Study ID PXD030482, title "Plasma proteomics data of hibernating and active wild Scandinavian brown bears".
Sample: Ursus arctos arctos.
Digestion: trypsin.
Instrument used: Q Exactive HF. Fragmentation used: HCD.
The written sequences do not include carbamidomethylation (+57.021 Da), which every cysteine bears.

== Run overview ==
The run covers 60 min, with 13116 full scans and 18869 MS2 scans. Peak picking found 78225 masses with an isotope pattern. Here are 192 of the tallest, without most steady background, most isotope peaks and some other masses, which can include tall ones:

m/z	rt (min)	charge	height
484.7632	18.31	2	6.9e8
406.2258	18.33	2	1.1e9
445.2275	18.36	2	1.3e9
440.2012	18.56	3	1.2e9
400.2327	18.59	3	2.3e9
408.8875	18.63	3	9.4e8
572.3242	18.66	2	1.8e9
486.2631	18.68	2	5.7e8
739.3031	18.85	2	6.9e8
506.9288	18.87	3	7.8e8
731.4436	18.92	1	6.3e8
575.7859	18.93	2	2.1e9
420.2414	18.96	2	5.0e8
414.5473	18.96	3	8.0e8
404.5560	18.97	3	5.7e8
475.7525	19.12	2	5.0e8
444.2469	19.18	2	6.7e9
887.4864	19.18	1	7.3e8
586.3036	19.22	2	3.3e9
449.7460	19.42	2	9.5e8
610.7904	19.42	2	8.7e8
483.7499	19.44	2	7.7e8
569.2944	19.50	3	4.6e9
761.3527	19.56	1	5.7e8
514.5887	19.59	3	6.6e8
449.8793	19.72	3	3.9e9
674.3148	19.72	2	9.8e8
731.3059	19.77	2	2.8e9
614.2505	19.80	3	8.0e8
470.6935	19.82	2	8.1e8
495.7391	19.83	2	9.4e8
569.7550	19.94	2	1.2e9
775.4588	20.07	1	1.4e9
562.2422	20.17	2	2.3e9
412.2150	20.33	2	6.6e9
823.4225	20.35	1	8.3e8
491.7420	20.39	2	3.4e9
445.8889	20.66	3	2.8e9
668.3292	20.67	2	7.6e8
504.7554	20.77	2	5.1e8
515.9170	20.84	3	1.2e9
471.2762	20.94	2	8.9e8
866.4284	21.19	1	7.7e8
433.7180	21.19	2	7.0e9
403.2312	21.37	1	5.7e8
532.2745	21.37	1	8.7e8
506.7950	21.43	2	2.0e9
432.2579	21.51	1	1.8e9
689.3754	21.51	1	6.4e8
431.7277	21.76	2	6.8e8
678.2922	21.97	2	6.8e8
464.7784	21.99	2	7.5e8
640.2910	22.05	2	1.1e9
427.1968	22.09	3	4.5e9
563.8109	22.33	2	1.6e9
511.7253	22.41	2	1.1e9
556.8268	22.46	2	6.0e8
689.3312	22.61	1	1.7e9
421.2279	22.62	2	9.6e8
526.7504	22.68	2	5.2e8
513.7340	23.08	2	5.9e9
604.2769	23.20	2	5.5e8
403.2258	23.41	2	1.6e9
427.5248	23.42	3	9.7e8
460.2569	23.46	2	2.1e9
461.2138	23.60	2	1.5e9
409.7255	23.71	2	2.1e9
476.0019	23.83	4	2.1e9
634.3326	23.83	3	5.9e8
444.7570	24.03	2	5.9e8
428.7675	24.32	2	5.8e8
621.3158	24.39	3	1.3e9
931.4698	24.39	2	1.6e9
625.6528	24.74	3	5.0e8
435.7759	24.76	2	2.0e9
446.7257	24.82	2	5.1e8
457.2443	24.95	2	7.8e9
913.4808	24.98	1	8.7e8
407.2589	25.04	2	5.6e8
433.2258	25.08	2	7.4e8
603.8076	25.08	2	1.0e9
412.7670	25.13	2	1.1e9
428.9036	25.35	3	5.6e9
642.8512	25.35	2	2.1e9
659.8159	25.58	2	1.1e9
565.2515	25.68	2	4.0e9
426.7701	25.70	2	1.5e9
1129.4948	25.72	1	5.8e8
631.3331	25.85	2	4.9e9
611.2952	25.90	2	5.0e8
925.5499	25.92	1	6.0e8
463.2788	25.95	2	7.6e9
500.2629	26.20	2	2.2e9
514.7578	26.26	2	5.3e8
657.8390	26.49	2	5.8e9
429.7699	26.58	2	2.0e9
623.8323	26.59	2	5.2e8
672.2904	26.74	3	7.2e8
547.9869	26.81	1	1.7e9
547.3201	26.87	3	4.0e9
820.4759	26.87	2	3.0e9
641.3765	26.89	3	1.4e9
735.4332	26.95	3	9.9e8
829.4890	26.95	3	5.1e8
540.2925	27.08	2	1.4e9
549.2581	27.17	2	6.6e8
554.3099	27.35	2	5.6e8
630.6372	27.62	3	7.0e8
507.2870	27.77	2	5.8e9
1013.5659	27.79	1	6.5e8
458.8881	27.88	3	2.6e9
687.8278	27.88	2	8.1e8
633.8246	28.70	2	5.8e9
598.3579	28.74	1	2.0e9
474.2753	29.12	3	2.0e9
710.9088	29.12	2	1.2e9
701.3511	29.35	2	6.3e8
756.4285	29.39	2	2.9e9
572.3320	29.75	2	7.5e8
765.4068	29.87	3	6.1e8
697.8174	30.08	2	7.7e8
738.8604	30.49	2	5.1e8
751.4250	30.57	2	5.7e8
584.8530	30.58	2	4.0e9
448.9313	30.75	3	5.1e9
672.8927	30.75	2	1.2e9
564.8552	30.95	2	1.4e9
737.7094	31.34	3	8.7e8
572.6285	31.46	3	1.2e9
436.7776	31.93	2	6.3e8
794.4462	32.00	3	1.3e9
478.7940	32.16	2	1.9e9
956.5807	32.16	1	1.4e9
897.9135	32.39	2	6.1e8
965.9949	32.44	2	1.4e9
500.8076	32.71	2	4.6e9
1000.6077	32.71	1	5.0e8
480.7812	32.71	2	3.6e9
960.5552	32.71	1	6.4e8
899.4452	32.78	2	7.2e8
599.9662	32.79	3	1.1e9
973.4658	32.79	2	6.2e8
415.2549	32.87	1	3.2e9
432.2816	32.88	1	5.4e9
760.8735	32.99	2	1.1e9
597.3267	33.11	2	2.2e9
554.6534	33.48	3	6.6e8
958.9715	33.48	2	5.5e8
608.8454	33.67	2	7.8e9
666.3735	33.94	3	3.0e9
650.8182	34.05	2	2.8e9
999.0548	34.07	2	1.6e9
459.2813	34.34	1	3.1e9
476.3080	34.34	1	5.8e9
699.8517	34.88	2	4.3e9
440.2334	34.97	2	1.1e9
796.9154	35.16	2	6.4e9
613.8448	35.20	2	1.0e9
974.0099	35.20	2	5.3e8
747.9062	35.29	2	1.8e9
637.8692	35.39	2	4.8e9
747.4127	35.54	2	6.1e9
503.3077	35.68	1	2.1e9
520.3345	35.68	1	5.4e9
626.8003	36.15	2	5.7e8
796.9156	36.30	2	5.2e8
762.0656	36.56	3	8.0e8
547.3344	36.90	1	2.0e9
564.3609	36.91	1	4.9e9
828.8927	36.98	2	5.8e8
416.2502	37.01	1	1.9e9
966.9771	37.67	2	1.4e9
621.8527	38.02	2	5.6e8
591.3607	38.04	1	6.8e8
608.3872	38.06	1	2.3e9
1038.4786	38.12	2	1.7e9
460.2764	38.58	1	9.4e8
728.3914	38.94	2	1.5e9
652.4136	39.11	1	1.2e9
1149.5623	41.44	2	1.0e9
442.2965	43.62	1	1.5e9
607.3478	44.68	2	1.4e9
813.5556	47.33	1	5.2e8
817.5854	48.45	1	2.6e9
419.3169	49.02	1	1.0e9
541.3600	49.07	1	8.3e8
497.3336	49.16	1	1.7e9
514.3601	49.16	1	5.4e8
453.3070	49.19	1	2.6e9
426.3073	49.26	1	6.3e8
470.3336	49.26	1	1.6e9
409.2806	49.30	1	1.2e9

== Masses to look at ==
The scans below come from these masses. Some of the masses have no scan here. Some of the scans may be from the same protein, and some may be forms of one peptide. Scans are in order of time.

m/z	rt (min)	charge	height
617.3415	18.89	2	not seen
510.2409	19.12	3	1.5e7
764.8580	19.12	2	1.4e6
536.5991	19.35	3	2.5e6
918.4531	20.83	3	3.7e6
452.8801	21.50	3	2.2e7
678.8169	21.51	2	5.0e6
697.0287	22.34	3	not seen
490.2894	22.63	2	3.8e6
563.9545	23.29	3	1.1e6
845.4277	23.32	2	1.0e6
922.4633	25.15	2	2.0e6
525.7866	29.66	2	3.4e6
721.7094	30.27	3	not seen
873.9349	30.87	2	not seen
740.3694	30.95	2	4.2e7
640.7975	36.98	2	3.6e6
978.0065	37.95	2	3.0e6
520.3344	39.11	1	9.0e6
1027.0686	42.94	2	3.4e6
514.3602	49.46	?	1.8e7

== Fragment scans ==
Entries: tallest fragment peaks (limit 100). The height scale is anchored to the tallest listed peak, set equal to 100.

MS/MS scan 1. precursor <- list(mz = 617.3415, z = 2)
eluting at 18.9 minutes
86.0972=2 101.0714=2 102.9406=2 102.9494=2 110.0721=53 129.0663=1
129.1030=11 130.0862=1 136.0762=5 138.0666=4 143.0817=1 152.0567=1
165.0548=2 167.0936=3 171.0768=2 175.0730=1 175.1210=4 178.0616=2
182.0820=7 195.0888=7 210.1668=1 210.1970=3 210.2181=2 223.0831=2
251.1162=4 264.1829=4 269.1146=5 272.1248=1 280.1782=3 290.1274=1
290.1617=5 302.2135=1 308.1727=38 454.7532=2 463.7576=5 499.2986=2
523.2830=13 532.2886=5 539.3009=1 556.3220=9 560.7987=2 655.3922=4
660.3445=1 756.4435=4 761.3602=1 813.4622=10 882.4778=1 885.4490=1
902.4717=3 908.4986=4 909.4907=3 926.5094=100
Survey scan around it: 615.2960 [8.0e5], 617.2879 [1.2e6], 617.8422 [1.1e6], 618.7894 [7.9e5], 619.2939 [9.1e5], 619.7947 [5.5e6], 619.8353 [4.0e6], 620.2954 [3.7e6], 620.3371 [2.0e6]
Matched peaks:
mz,ion
175.1210,y1
499.2986,y5
556.3220,y6
655.3922,y7
756.4435,y8
813.4622,y9
926.5094,y10
463.7576,y10²⁺
532.2886,y11²⁺
560.7987,y12²⁺
308.1727,b3
539.3009,y6-NH3
908.4986,y10-H2O
909.4907,y10-NH3
454.7532,y10-H2O²⁺
523.2830,y11-H2O²⁺
290.1617,b3-H2O
660.3445,b7-H2O
280.1782,a3
101.0714,int(AG-CO)
129.0663,int(AG)
143.0817,int(P(ox)G-CO)
167.0936,int(GH-CO)
171.0768,int(P(ox)G)
195.0888,int(GH)
251.1162,int(HP(ox))
272.1248,int(P(ox)GT)
86.0972,immonium L/I
110.0721,immonium H
Candidates:
1) IGHP(ox)GTVGPAGVR, strong, 90%

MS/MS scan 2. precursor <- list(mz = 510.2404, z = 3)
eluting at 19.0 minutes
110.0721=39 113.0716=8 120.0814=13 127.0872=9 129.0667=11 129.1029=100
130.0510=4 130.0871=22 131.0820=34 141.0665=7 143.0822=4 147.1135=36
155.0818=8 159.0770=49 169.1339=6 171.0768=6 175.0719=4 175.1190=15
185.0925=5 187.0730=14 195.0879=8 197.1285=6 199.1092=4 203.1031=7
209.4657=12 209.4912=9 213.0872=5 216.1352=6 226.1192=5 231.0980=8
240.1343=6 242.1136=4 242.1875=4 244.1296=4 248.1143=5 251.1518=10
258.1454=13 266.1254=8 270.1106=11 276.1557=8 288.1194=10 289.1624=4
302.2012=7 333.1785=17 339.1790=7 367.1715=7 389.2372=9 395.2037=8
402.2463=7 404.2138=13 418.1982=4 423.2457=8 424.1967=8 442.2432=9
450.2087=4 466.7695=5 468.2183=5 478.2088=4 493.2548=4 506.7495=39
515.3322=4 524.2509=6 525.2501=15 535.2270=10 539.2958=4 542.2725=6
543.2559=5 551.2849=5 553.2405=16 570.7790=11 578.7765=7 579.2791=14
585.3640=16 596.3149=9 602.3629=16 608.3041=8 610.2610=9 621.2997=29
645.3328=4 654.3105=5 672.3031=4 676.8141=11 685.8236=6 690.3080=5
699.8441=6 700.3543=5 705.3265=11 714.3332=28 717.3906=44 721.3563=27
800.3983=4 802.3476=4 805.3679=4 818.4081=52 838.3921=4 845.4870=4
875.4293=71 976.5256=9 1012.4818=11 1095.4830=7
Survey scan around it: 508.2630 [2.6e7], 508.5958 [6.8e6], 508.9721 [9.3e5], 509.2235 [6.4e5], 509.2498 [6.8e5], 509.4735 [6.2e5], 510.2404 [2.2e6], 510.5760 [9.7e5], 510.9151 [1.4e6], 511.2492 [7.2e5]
Matched peaks:
mz,ion
147.1135,y1
276.1557,y2
333.1785,y3
404.2138,y4
551.2849,y5
608.3041,y6
721.3563,y7
818.4081,y8
875.4293,y9
1012.4818,y10
506.7495,y10²⁺
542.2725,y11²⁺
570.7790,y12²⁺
621.2997,y13²⁺
685.8236,y14²⁺
714.3332,y15²⁺
159.0770,b2
288.1194,b3
129.1029,y1-H2O
130.0871,y1-NH3
258.1454,y2-H2O
800.3983,y8-H2O
676.8141,y14-H2O²⁺
705.3265,y15-H2O²⁺
141.0665,b2-H2O
270.1106,b3-H2O
131.0820,a2
127.0872,int(GP-CO)
129.0667,int(GA)
143.0822,int(P(ox)G-CO)
155.0818,int(GP)
171.0768,int(P(ox)G)
187.0730,int(GE)
195.0879,int(HG)
203.1031,int(ET-CO)
213.0872,int(ET-H2O)
231.0980,int(ET)
266.1254,int(GAH)
367.1715,int(TGAH)
543.2559,int(PP(ox)GFAG)
110.0721,immonium H
120.0814,immonium F
Candidates:
1) TGETGAHGPP(ox)GFAGEK, strong, 90%

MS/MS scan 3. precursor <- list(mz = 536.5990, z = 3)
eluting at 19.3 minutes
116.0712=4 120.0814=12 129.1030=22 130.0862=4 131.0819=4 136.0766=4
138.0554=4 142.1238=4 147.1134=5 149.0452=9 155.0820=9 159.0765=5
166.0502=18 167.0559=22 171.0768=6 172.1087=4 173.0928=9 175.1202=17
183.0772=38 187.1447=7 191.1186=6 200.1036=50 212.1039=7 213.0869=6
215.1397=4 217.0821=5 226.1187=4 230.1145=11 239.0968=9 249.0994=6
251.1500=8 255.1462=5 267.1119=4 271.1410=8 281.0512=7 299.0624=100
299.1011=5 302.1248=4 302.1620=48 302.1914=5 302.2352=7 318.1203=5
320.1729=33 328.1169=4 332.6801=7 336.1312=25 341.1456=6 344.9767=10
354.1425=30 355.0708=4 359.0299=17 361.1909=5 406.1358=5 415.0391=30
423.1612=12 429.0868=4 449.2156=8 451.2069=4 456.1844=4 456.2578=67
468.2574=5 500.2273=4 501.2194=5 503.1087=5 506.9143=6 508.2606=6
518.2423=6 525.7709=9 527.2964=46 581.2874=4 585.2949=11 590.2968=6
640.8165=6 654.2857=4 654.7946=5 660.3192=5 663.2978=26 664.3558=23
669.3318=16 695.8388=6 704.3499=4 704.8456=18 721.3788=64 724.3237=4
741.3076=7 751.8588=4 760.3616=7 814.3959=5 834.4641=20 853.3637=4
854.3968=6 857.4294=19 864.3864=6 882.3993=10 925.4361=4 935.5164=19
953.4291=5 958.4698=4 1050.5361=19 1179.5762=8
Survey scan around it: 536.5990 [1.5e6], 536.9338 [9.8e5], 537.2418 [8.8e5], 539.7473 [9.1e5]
Matched peaks:
mz,ion
175.1202,y1
456.2578,y4
527.2964,y5
664.3558,y6
332.6801,y6²⁺
721.3788,y7
361.1909,y7²⁺
834.4641,y8
935.5164,y9
468.2574,y9²⁺
1050.5361,y10
525.7709,y10²⁺
1179.5762,y11
590.2968,y11²⁺
640.8165,y12²⁺
669.3318,y13²⁺
704.8456,y14²⁺
200.1036,b2
271.1410,b3
255.1462,y2-NH3
704.3499,y7-NH3
581.2874,y11-H2O²⁺
660.3192,y13-H2O²⁺
695.8388,y14-H2O²⁺
760.3616,y15-NH3²⁺
183.0772,b2-NH3
172.1087,a2
212.1039,int(AGT-H2O)
230.1145,int(AGT)
Candidates:
1) AQAGTEDTLGHAPSPR, very strong, 99%

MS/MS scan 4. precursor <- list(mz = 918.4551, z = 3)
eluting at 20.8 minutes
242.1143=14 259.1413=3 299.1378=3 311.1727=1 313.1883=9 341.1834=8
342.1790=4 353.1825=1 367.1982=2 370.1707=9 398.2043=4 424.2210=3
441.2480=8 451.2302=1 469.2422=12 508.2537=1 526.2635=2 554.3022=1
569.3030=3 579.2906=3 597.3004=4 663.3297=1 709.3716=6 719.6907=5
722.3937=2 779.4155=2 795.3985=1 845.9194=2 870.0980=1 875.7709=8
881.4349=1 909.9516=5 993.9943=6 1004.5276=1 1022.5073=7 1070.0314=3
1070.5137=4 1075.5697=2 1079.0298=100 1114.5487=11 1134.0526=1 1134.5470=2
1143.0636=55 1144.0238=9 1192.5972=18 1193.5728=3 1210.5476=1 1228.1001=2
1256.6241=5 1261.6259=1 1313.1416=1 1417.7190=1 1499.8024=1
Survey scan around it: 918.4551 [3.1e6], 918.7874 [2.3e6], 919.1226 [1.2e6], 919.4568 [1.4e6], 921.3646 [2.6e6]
Matched peaks:
mz,ion
554.3022,y6
722.3937,y8
779.4155,y9
1004.5276,y12
1075.5697,y13
1261.6259,y15
1417.7190,y16
709.3716,y16²⁺
795.3985,y18²⁺
845.9194,y19²⁺
881.4349,y20²⁺
909.9516,y21²⁺
993.9943,y23²⁺
1022.5073,y24²⁺
1079.0298,y25²⁺
1114.5487,y26²⁺
1143.0636,y27²⁺
1192.5972,y28²⁺
1228.1001,y29²⁺
1256.6241,y30²⁺
1313.1416,y31²⁺
875.7709,y31³⁺
242.1143,b3
299.1378,b4
370.1707,b5
469.2422,b6
526.2635,b7
597.3004,b8
353.1825,y8-NH3²⁺
1070.0314,y25-H2O²⁺
1070.5137,y25-NH3²⁺
1134.0526,y27-H2O²⁺
1134.5470,y27-NH3²⁺
451.2302,b6-H2O
508.2537,b7-H2O
579.2906,b8-H2O
342.1790,a5
441.2480,a6
569.3030,a8
341.1834,int(P(ox)GAV)
398.2043,int(P(ox)GAVG)
Candidates:
1) GAP(ox)GAVGAP(ox)GPAGATGDRGEAGPAGPAGPAGPR, strong, 90%

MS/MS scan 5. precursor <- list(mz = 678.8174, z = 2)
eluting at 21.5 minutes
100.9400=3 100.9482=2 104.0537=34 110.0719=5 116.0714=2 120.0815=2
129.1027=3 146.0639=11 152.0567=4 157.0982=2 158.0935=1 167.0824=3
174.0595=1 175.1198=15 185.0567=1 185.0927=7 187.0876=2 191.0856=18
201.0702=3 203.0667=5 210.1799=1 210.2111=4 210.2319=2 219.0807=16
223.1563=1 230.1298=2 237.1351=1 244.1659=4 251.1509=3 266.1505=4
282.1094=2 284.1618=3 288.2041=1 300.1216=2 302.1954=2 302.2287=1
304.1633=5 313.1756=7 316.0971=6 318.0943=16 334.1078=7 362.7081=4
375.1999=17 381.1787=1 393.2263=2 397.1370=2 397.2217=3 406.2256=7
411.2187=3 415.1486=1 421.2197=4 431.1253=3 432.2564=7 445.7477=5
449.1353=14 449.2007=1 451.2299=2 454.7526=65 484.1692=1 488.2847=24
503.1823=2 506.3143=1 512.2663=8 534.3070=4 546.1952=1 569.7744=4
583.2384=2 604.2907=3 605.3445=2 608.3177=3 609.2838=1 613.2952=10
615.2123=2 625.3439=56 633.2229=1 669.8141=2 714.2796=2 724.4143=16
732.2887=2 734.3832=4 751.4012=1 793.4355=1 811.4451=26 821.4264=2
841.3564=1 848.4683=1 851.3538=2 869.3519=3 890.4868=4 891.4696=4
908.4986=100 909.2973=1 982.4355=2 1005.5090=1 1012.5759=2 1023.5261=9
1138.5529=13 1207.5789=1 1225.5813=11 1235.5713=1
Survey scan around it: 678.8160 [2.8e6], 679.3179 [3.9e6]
Matched peaks:
mz,ion
175.1198,y1
304.1633,y2
375.1999,y3
488.2847,y4
625.3439,y5
724.4143,y6
362.7081,y6²⁺
811.4451,y7
406.2256,y7²⁺
908.4986,y8
454.7526,y8²⁺
1023.5261,y9
512.2663,y9²⁺
1138.5529,y10
569.7744,y10²⁺
1225.5813,y11
613.2952,y11²⁺
219.0807,b2
334.1078,b3
449.1353,b4
633.2229,b6
732.2887,b7
869.3519,b8
982.4355,b9
158.0935,y1-NH3
608.3177,y5-NH3
793.4355,y7-H2O
397.2217,y7-H2O²⁺
890.4868,y8-H2O
891.4696,y8-NH3
445.7477,y8-H2O²⁺
1005.5090,y9-H2O
1207.5789,y11-H2O
604.2907,y11-H2O²⁺
201.0702,b2-H2O
316.0971,b3-H2O
431.1253,b4-H2O
615.2123,b6-H2O
714.2796,b7-H2O
191.0856,a2
841.3564,a8
669.8141,p-H2O²⁺
157.0982,int(PS-CO)
167.0824,int(PS-H2O)
185.0567,int(SD-H2O)
185.0927,int(PS)
203.0667,int(SD)
223.1563,int(HL-CO)
237.1351,int(VH)
251.1509,int(HL)
266.1505,int(PSV-H2O)
282.1094,int(DPS-H2O)
284.1618,int(PSV)
300.1216,int(DPS)
318.0943,int(SDD)
415.1486,int(SDDP)
421.2197,int(PSVH)
451.2299,int(HLAE)
534.3070,int(PSVHL)
605.3445,int(PSVHLA)
104.0537,immonium M
110.0719,immonium H
Candidates:
1) MSDDPSVHLAER, very strong, 99%

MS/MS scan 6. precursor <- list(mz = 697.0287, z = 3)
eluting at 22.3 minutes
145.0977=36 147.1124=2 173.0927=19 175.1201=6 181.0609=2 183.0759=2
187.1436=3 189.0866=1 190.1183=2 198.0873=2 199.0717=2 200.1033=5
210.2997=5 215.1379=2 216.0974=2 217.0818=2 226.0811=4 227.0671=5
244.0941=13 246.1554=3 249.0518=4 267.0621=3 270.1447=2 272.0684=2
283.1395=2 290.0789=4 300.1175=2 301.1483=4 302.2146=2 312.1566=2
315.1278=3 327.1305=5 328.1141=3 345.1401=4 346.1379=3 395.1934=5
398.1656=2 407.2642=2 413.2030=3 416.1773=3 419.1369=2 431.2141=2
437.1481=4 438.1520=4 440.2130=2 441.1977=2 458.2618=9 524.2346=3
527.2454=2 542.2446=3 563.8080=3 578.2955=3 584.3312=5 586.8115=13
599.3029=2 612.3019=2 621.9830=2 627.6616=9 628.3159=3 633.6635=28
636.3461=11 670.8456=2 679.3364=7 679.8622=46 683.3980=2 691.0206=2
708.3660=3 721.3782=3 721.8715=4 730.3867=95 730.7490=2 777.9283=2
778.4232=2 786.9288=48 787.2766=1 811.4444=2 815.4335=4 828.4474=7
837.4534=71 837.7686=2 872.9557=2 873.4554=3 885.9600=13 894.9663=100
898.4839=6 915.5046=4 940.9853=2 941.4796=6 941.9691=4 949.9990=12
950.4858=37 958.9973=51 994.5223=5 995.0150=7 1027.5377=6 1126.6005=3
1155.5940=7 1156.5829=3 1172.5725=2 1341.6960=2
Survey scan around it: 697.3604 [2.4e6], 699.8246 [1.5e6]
Matched peaks:
mz,ion
175.1201,y1
246.1554,y2
458.2618,y8²⁺
586.8115,y10²⁺
636.3461,y11²⁺
679.8622,y12²⁺
730.3867,y13²⁺
786.9288,y14²⁺
837.4534,y15²⁺
894.9663,y16²⁺
958.9973,y17²⁺
994.5223,y18²⁺
173.0927,b2
301.1483,b3
416.1773,b4
584.3312,y5-NH3
683.3980,y6-NH3
898.4839,y8-NH3
1027.5377,y9-NH3
1155.5940,y10-NH3
578.2955,y10-NH3²⁺
1341.6960,y12-NH3
721.3782,y13-H2O²⁺
721.8715,y13-NH3²⁺
777.9283,y14-H2O²⁺
828.4474,y15-H2O²⁺
885.9600,y16-H2O²⁺
949.9990,y17-H2O²⁺
950.4858,y17-NH3²⁺
283.1395,b3-H2O
398.1656,b4-H2O
612.3019,b6-H2O
145.0977,a2
691.0206,p-H2O³⁺
187.1436,int(TL-CO)
189.0866,int(TS)
198.0873,int(SQ-H2O)
199.0717,int(DT-H2O)
200.1033,int(AQ)
215.1379,int(TL)
216.0974,int(SQ)
217.0818,int(DT)
244.0941,int(QD)
327.1305,int(QDT-H2O)
345.1401,int(QDT)
431.2141,int(DTLT)
778.4232,y14-H2O²⁺+i
Candidates:
1) TAQDTLTSVQESQVAQRAR, very strong, 99%

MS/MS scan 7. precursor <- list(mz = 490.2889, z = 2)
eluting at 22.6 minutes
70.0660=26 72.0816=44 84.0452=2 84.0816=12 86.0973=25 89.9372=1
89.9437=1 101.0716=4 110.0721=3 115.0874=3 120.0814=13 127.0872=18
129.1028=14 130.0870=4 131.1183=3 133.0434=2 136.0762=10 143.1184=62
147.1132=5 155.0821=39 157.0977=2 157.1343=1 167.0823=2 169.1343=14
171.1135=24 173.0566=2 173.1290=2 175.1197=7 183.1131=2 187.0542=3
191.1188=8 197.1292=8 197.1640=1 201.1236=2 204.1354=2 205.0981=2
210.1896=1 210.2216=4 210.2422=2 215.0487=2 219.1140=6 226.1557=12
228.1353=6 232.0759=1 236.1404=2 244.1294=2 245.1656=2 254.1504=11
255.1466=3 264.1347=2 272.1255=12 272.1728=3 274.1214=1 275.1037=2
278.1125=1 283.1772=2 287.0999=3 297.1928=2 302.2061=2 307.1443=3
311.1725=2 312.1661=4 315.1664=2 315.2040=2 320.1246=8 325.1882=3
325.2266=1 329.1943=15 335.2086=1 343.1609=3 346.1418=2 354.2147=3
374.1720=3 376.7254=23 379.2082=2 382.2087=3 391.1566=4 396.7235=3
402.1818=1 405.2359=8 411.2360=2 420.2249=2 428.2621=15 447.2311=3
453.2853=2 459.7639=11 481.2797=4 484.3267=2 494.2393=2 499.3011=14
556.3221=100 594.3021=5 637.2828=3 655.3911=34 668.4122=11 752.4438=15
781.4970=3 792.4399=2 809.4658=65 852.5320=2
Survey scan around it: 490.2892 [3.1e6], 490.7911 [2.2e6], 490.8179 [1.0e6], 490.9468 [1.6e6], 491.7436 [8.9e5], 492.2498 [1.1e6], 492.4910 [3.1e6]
Matched peaks:
mz,ion
175.1197,y1
272.1728,y2
329.1943,y3
428.2621,y4
499.3011,y5
556.3221,y6
655.3911,y7
752.4438,y8
376.7254,y8²⁺
809.4658,y9
405.2359,y9²⁺
171.1135,b2
228.1353,b3
325.1882,b4
481.2797,b6
255.1466,y2-NH3
312.1661,y3-NH3
411.2360,y4-NH3
792.4399,y9-NH3
396.7235,y9-NH3²⁺
143.1184,a2
297.1928,a4
453.2853,a6
127.0872,int(GP-CO)
129.1028,int(VG-CO)
155.0821,int(GP)
157.0977,int(VG)
169.1343,int(PV-CO)
197.1292,int(PV)
254.1504,int(VGP)
311.1725,int(GPVG)
70.0660,immonium P
72.0816,immonium V
Candidates:
1) AVGPVGAVGPR, very strong, 99%

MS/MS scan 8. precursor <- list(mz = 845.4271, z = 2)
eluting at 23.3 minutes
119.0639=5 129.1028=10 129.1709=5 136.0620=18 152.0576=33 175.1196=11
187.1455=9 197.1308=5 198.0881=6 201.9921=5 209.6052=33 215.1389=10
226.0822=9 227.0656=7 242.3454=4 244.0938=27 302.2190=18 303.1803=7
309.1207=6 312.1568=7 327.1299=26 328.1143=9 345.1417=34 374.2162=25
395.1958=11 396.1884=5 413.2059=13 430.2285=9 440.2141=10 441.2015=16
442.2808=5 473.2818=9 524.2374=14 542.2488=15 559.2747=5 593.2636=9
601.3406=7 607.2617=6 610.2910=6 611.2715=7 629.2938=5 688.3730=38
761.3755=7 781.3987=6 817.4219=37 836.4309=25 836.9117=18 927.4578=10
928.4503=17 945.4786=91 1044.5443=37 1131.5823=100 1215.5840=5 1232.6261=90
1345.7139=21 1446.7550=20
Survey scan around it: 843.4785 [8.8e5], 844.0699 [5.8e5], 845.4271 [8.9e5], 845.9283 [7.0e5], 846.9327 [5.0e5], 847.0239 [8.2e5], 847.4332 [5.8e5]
Matched peaks:
mz,ion
175.1196,y1
303.1803,y2
374.2162,y3
473.2818,y4
601.3406,y5
688.3730,y6
817.4219,y7
945.4786,y8
1044.5443,y9
1131.5823,y10
1232.6261,y11
1345.7139,y12
1446.7550,y13
781.3987,y14²⁺
244.0938,b2
345.1417,b3
559.2747,b5
928.4503,y8-NH3
226.0822,b2-H2O
227.0656,b2-NH3
327.1299,b3-H2O
328.1143,b3-NH3
440.2141,b4-H2O
441.2015,b4-NH3
542.2488,b5-NH3
836.9117,p-NH3²⁺
187.1455,int(TL-CO)
197.1308,int(TL-H2O)
215.1389,int(TL)
Candidates:
1) QDTLTSVQESQVAQR, very strong, 99%

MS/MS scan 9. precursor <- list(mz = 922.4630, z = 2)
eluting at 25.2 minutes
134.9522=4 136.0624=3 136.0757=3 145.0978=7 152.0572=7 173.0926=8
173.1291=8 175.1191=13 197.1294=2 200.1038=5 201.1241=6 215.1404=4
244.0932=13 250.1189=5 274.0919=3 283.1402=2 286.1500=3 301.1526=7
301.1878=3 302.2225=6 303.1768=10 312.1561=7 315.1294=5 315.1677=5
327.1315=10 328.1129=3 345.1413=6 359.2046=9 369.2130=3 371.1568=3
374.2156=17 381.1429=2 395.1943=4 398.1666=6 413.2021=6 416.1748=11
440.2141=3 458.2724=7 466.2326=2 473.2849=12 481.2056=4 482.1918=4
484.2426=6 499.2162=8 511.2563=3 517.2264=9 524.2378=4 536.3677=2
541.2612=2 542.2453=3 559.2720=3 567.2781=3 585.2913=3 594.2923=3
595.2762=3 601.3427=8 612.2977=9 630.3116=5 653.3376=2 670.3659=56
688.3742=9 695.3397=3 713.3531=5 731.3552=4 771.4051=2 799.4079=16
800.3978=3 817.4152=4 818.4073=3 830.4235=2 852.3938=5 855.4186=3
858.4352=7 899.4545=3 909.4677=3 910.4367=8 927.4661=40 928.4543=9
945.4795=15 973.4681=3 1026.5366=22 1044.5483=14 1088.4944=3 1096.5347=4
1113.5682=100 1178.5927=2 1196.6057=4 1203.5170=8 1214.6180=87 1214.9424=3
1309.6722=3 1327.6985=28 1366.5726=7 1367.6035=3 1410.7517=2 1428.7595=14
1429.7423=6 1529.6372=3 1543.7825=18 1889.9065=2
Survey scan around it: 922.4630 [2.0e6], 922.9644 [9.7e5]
Compared with scan 8, the neutral mass is about 154.07 Da heavier. The peaks in common include that scan's y1, y2, y3, y4 and y5.
Matched peaks:
mz,ion
175.1191,y1
303.1768,y2
374.2156,y3
473.2849,y4
601.3427,y5
670.3659,y6
799.4079,y7
927.4661,y8
1026.5366,y9
1113.5682,y10
1214.6180,y11
1327.6985,y12
1428.7595,y13
1543.7825,y14
173.0926,b2
301.1526,b3
416.1748,b4
517.2264,b5
630.3116,b6
731.3552,b7
286.1500,y2-NH3
653.3376,y6-NH3
910.4367,y8-NH3
1096.5347,y10-NH3
1196.6057,y11-H2O
283.1402,b3-H2O
398.1666,b4-H2O
499.2162,b5-H2O
612.2977,b6-H2O
713.3531,b7-H2O
899.4545,b9-H2O
145.0978,a2
197.1294,int(TL-H2O)
200.1038,int(AQ)
215.1404,int(TL)
244.0932,int(QD)
315.1294,int(AQD)
315.1677,int(SVQ)
327.1315,int(QES(-h2o))
345.1413,int(QDT)
Candidates:
1) TAQDTLTSVQES(-h2o)QVAQR, strong, 85%
2) another sequence or form, very weak, 15%

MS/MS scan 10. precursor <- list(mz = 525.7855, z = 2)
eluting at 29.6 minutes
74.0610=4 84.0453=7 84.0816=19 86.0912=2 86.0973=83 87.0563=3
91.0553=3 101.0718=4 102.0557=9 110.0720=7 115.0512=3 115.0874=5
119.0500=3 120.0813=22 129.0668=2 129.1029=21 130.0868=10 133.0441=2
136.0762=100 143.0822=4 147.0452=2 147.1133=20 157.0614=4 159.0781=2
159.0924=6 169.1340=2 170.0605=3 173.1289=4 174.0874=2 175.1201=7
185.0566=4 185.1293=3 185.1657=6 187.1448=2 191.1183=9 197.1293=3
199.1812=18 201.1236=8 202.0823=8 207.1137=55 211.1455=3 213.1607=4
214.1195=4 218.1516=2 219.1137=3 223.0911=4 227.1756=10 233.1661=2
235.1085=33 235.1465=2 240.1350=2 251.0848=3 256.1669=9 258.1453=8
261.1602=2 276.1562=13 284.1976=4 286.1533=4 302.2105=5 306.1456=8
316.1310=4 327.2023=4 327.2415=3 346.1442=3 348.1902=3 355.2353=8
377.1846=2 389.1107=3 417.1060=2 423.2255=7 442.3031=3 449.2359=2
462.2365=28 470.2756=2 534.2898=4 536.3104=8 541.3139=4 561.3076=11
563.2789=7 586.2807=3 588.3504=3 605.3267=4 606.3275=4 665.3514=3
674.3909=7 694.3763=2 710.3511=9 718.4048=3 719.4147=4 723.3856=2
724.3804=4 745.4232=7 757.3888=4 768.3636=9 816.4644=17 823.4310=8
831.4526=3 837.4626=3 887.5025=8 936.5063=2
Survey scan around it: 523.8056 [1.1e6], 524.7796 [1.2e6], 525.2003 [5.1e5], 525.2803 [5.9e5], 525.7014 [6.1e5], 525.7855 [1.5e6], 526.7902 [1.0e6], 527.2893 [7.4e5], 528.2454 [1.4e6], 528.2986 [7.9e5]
Matched peaks:
mz,ion
147.1133,y1
276.1562,y2
462.2365,y3
561.3076,y4
674.3909,y5
745.4232,y6
816.4644,y7
887.5025,y8
235.1085,b2
306.1456,b3
377.1846,b4
129.1029,y1-H2O
130.0868,y1-NH3
258.1453,y2-H2O
207.1137,a2
115.0874,int(AA-CO)
143.0822,int(AA)
185.1293,int(AL)
185.1657,int(LV-CO)
213.1607,int(LV)
214.1195,int(AAA)
256.1669,int(AAL)
284.1976,int(ALV)
286.1533,int(VW)
316.1310,int(WE)
327.2023,int(AAAL)
355.2353,int(AALV)
470.2756,int(ALVW)
84.0453,immonium E-H2O
84.0816,immonium K-NH3
86.0973,immonium L/I
102.0557,immonium E
136.0762,immonium Y
159.0924,immonium W
Candidates:
1) YAAALVWEK, very strong, 99%

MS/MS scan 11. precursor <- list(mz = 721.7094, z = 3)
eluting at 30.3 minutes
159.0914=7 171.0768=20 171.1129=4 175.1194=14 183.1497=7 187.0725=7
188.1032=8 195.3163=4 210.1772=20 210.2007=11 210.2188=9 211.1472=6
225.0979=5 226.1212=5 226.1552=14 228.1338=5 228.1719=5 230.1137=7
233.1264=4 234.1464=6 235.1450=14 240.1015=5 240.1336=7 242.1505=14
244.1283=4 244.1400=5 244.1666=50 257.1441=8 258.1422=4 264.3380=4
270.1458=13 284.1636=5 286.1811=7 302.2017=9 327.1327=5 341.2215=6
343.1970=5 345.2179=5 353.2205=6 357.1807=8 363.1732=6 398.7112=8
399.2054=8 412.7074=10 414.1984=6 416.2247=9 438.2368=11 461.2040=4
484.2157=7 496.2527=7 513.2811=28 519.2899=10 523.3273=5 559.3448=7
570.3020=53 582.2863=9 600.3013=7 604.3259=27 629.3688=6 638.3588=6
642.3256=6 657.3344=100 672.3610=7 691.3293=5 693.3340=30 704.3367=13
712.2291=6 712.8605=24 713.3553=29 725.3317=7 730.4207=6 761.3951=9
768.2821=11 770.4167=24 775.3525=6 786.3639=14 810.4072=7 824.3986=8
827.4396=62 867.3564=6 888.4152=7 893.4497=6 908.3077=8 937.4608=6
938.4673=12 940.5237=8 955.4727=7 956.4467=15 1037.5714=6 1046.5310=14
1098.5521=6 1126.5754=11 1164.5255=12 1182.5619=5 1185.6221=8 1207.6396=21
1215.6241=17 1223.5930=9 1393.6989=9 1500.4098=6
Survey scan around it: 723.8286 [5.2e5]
Matched peaks:
mz,ion
175.1194,y1
416.2247,y4
513.2811,y5
257.1441,y5²⁺
570.3020,y6
657.3344,y7
940.5237,y10
1037.5714,y11
519.2899,y11²⁺
1207.6396,y13
604.3259,y13²⁺
171.1129,b2
284.1636,b3
770.4167,b9
827.4396,b10
1223.5930,b14
1393.6989,b16
399.2054,y4-NH3
496.2527,y5-NH3
810.4072,y9-NH3
938.4673,b11-H2O
226.1212,int(GVS-H2O)
244.1283,int(GVS)
270.1458,int(P(ox)GV)
357.1807,int(P(ox)GVS)
414.1984,int(P(ox)GVSG)
438.2368,int(P(ox)GPLG)
Candidates:
1) GLP(ox)GVSGSVGEP(ox)GPLGISGPP(ox)GAR, moderate, 65%
2) another sequence or form, very weak, 35%

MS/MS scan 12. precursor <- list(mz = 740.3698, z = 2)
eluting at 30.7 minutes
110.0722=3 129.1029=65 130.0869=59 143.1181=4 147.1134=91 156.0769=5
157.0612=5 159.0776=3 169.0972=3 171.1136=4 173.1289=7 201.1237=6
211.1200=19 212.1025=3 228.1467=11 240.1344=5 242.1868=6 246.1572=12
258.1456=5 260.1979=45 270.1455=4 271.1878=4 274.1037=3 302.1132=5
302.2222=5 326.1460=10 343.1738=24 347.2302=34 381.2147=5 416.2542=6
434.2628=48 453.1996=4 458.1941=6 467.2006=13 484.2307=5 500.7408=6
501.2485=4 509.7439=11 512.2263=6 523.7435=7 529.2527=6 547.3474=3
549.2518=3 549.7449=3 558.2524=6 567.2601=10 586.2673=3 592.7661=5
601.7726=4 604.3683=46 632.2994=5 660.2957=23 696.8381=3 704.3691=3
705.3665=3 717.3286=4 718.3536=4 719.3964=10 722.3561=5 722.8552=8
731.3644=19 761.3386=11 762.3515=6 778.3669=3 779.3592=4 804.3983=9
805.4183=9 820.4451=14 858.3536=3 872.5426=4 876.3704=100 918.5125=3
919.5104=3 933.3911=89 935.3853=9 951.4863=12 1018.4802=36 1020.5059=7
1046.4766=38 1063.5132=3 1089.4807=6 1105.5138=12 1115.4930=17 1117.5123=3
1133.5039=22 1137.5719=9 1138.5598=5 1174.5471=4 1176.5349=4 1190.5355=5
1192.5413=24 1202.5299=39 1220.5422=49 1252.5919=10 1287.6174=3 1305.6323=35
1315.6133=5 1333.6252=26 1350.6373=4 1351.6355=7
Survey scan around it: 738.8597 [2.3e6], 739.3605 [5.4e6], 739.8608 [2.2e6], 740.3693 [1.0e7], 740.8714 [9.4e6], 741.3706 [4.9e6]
Matched peaks:
mz,ion
147.1134,y1
260.1979,y2
347.2302,y3
434.2628,y4
547.3474,y5
604.3683,y6
719.3964,y7
820.4451,y8
951.4863,y9
1137.5719,y10
1252.5919,y11
228.1467,b2
343.1738,b3
529.2527,b4
660.2957,b5
761.3386,b6
876.3704,b7
933.3911,b8
467.2006,b8²⁺
1046.4766,b9
523.7435,b9²⁺
1133.5039,b10
567.2601,b10²⁺
1220.5422,b11
1333.6252,b12
129.1029,y1-H2O
130.0869,y1-NH3
242.1868,y2-H2O
416.2542,y4-H2O
211.1200,b2-NH3
326.1460,b3-NH3
512.2263,b4-NH3
858.3536,b7-H2O
458.1941,b8-H2O²⁺
1115.4930,b10-H2O
558.2524,b10-H2O²⁺
1202.5299,b11-H2O
601.7726,b11-H2O²⁺
1315.6133,b12-H2O
632.2994,a5
1018.4802,a9
1105.5138,a10
1192.5413,a11
1305.6323,a12
731.3644,p-H2O²⁺
143.1181,int(GI-CO)
171.1136,int(GI)
173.1289,int(IS-CO)
201.1237,int(IS)
240.1344,int(GIS-H2O)
258.1456,int(GIS)
274.1037,int(TDG)
302.1132,int(DW)
Candidates:
1) ARDWMTDGISSLK, very strong, 99%

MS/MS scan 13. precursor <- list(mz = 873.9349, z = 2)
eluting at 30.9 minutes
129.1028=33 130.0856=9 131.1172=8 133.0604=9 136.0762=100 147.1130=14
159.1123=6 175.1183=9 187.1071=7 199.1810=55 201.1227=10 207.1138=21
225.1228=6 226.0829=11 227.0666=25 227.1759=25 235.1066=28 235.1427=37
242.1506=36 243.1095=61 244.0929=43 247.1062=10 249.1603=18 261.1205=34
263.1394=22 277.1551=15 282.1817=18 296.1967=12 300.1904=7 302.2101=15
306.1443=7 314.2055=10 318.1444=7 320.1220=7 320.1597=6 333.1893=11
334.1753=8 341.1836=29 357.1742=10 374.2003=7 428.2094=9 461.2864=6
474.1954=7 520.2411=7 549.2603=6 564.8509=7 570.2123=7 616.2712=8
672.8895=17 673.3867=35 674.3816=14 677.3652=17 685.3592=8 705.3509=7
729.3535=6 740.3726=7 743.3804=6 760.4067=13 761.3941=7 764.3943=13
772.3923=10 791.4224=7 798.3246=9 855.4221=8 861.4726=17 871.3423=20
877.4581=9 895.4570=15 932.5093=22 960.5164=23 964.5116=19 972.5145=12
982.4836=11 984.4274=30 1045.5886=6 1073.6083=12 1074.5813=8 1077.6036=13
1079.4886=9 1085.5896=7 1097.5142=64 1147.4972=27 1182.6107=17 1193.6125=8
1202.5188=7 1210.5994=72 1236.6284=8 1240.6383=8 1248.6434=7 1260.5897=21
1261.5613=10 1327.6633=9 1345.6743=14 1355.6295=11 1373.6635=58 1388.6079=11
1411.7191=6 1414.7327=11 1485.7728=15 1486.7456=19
Matched peaks:
mz,ion
133.0604,y1
261.1205,y2
374.2003,y3
227.1759,b2
314.2055,b3
895.4570,b8
982.4836,b9
1097.5142,b10
549.2603,b10²⁺
1210.5994,b11
1373.6635,b12
1486.7456,b13
243.1095,y2-H2O
244.0929,y2-NH3
357.1742,y3-NH3
520.2411,y4-NH3
296.1967,b3-H2O
199.1810,a2
1182.6107,a11
1345.6743,a12
282.1817,int(ISV-H2O)
300.1904,int(ISV)
136.0762,immonium Y
Candidates:
1) LISVDTEHSDIYLQN, very strong, 99%

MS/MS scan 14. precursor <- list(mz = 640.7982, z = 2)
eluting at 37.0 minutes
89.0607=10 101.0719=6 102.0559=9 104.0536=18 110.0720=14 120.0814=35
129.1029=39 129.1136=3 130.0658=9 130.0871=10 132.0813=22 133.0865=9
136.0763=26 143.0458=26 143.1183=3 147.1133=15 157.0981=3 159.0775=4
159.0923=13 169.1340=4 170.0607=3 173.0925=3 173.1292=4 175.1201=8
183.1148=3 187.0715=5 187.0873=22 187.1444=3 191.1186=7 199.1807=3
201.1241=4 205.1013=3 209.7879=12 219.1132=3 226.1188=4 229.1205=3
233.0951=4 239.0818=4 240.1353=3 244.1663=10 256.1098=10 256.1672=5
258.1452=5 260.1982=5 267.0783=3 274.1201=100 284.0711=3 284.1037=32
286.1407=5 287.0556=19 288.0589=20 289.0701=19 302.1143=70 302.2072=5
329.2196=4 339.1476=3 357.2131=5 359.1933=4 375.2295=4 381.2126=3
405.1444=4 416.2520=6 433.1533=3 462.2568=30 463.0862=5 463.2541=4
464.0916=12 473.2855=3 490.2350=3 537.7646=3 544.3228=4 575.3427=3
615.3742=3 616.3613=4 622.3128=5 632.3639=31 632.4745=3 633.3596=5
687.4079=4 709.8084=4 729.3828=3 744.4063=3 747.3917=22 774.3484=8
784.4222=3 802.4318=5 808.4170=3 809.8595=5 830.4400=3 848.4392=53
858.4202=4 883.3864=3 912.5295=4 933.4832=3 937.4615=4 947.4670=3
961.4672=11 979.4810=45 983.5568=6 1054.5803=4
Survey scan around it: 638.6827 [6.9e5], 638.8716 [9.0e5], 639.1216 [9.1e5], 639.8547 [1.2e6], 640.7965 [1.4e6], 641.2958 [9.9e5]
Matched peaks:
mz,ion
147.1133,y1
260.1982,y2
375.2295,y3
462.2568,y4
575.3427,y5
632.3639,y6
747.3917,y7
848.4392,y8
979.4810,y9
302.1143,b2
433.1533,b3
129.1029,y1-H2O
130.0871,y1-NH3
357.2131,y3-H2O
729.3828,y7-H2O
961.4672,y9-H2O
284.1037,b2-H2O
274.1201,a2
173.1292,int(IS-CO)
183.1148,int(IS-H2O)
201.1241,int(IS)
205.1013,int(MT-CO)
229.1205,int(S(fo)L)
233.0951,int(MT)
240.1353,int(GIS-H2O)
258.1452,int(GIS)
286.1407,int(DGI)
405.1444,int(MTDG)
104.0536,immonium M
159.0923,immonium W
Candidates:
1) DWMTDGISS(fo)LK, moderate, 80%
2) DWMTDGIS(fo)SLK, very weak, 10%

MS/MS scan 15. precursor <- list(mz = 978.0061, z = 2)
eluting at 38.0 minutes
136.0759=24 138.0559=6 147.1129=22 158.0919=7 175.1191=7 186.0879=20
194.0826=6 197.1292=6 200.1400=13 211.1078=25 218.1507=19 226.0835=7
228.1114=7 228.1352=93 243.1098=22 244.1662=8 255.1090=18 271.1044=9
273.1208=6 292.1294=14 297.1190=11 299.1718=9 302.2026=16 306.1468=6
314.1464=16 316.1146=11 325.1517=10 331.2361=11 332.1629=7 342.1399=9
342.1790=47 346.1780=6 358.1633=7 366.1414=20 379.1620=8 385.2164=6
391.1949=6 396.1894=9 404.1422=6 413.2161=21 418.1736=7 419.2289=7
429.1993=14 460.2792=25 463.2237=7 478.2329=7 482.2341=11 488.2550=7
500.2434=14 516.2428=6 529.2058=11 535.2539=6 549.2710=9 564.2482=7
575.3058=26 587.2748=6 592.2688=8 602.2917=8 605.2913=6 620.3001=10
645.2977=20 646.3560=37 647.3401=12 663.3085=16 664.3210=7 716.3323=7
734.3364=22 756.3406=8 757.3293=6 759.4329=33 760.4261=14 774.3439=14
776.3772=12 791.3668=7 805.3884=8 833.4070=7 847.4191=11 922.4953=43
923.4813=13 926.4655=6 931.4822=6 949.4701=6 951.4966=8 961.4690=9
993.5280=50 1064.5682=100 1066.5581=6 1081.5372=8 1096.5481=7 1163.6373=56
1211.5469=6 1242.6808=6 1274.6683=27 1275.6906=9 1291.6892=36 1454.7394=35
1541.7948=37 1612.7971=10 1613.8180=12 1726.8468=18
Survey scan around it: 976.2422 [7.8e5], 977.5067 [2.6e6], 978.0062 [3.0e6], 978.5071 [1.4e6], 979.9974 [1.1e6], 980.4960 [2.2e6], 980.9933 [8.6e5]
Matched peaks:
mz,ion
147.1129,y1
244.1662,y2
478.2329,y4
592.2688,y5
663.3085,y6
734.3364,y7
791.3668,y8
961.4690,y10
922.4953,b9
993.5280,b10
1163.6373,b12
1291.6892,b14
646.3560,b14²⁺
645.2977,y6-H2O
716.3323,y7-H2O
774.3439,y8-NH3
488.2550,b10-H2O²⁺
1274.6683,b14-NH3
847.4191,b18-NH3²⁺
228.1352,int(VAG)
299.1718,int(AVAG)
314.1464,int(GAAN)
Candidates:
1) RSGGSRAHLAVAGAANM(ox)SPK via the M+1 peak, moderate, 75%
2) another sequence or form, very weak, 25%

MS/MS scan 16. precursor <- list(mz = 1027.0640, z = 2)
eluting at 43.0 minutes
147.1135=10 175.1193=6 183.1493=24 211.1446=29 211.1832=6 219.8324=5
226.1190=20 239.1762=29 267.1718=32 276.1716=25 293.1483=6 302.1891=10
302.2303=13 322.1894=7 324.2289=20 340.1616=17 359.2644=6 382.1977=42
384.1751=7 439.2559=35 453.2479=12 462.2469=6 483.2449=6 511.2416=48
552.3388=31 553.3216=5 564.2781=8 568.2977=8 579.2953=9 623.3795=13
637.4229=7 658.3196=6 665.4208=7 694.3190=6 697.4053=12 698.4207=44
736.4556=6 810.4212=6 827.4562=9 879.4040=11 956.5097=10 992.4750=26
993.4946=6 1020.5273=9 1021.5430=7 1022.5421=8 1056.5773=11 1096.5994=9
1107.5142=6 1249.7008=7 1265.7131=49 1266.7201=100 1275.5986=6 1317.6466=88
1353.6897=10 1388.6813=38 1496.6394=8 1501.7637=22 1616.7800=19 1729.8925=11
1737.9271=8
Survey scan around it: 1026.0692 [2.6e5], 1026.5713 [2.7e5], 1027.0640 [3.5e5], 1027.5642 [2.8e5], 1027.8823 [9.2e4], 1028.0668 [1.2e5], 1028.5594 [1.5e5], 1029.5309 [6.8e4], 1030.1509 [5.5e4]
Matched peaks:
mz,ion
175.1193,y1
322.1894,y2
579.2953,y4
694.3190,y5
879.4040,y8
992.4750,y9
1107.5142,y10
1317.6466,y12
1388.6813,y13
1501.7637,y14
1616.7800,y15
1729.8925,y16
211.1446,b2
324.2289,b3
552.3388,b5
665.4208,b6
736.4556,b7
183.1493,a2
439.2559,int(PILD)
623.3795,int(PILDIA)
Candidates:
1) LPILDIAPLDIGGADQEFR, strong, 90%

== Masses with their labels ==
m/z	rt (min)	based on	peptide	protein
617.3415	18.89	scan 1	IGHP(ox)GTVGPAGVR	COL1A2
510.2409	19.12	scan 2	TGETGAHGPP(ox)GFAGEK	COL1A2
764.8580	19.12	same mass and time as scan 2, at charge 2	TGETGAHGPP(ox)GFAGEK	COL1A2
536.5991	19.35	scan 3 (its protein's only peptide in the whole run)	AQAGTEDTLGHAPSPR	PRAP1 (rests on one peptide)
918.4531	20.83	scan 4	GAP(ox)GAVGAP(ox)GPAGATGDRGEAGPAGPAGPAGPR	COL1A2
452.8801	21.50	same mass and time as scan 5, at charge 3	MSDDPSVHLAER	a variant or close relative of Ceruloplasmin (A0A452U7W9)
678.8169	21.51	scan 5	MSDDPSVHLAER	a variant or close relative of Ceruloplasmin (A0A452U7W9)
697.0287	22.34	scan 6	TAQDTLTSVQESQVAQRAR	APOC3
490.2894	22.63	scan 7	AVGPVGAVGPR	COL1A2
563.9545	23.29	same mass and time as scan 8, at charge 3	QDTLTSVQESQVAQR	APOC3
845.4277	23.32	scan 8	QDTLTSVQESQVAQR	APOC3
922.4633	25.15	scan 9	TAQDTLTSVQES(-h2o)QVAQR	APOC3
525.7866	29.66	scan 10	YAAALVWEK	Complement component C6 (A0A452RW31)
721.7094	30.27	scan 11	GLP(ox)GVSGSVGEP(ox)GPLGISGPP(ox)GAR (uncertain)	COL1A2, if the peptide is right
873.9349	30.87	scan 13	LISVDTEHSDIYLQN	Ceruloplasmin (A0A452U7W9)
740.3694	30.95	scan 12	ARDWMTDGISSLK	APOC3
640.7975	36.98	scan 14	DWMTDGISS(fo)LK (site uncertain)	APOC3
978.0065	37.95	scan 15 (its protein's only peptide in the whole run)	RSGGSRAHLAVAGAANM(ox)SPK via the M+1 peak (uncertain)	FAM71A, if the peptide is right (rests on one peptide)
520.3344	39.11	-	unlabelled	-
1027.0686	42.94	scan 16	LPILDIAPLDIGGADQEFR	COL1A2
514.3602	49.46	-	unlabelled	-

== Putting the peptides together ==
- Scans 1, 2, 4, 7 and 16: 5 peptides of Collagen alpha-2(I) chain (COL1A2, A0A384BPF6, Ursus maritimus). These scans cover residues 677-709, 832-847, 987-997, 1069-1081 and 1340-1358 of its 1367 residues. Scan 11 may belong here too.
- Scans 5 and 13: 2 peptides of Ceruloplasmin (CP, A0A452U7W9, Ursus maritimus) or of its close relatives.
- Scans 6, 8, 9, 12 and 14: 5 peptides of Apolipoprotein C-III (APOC3, A0A452S109, Ursus americanus). These scans cover residues 42-71 of its 100 residues.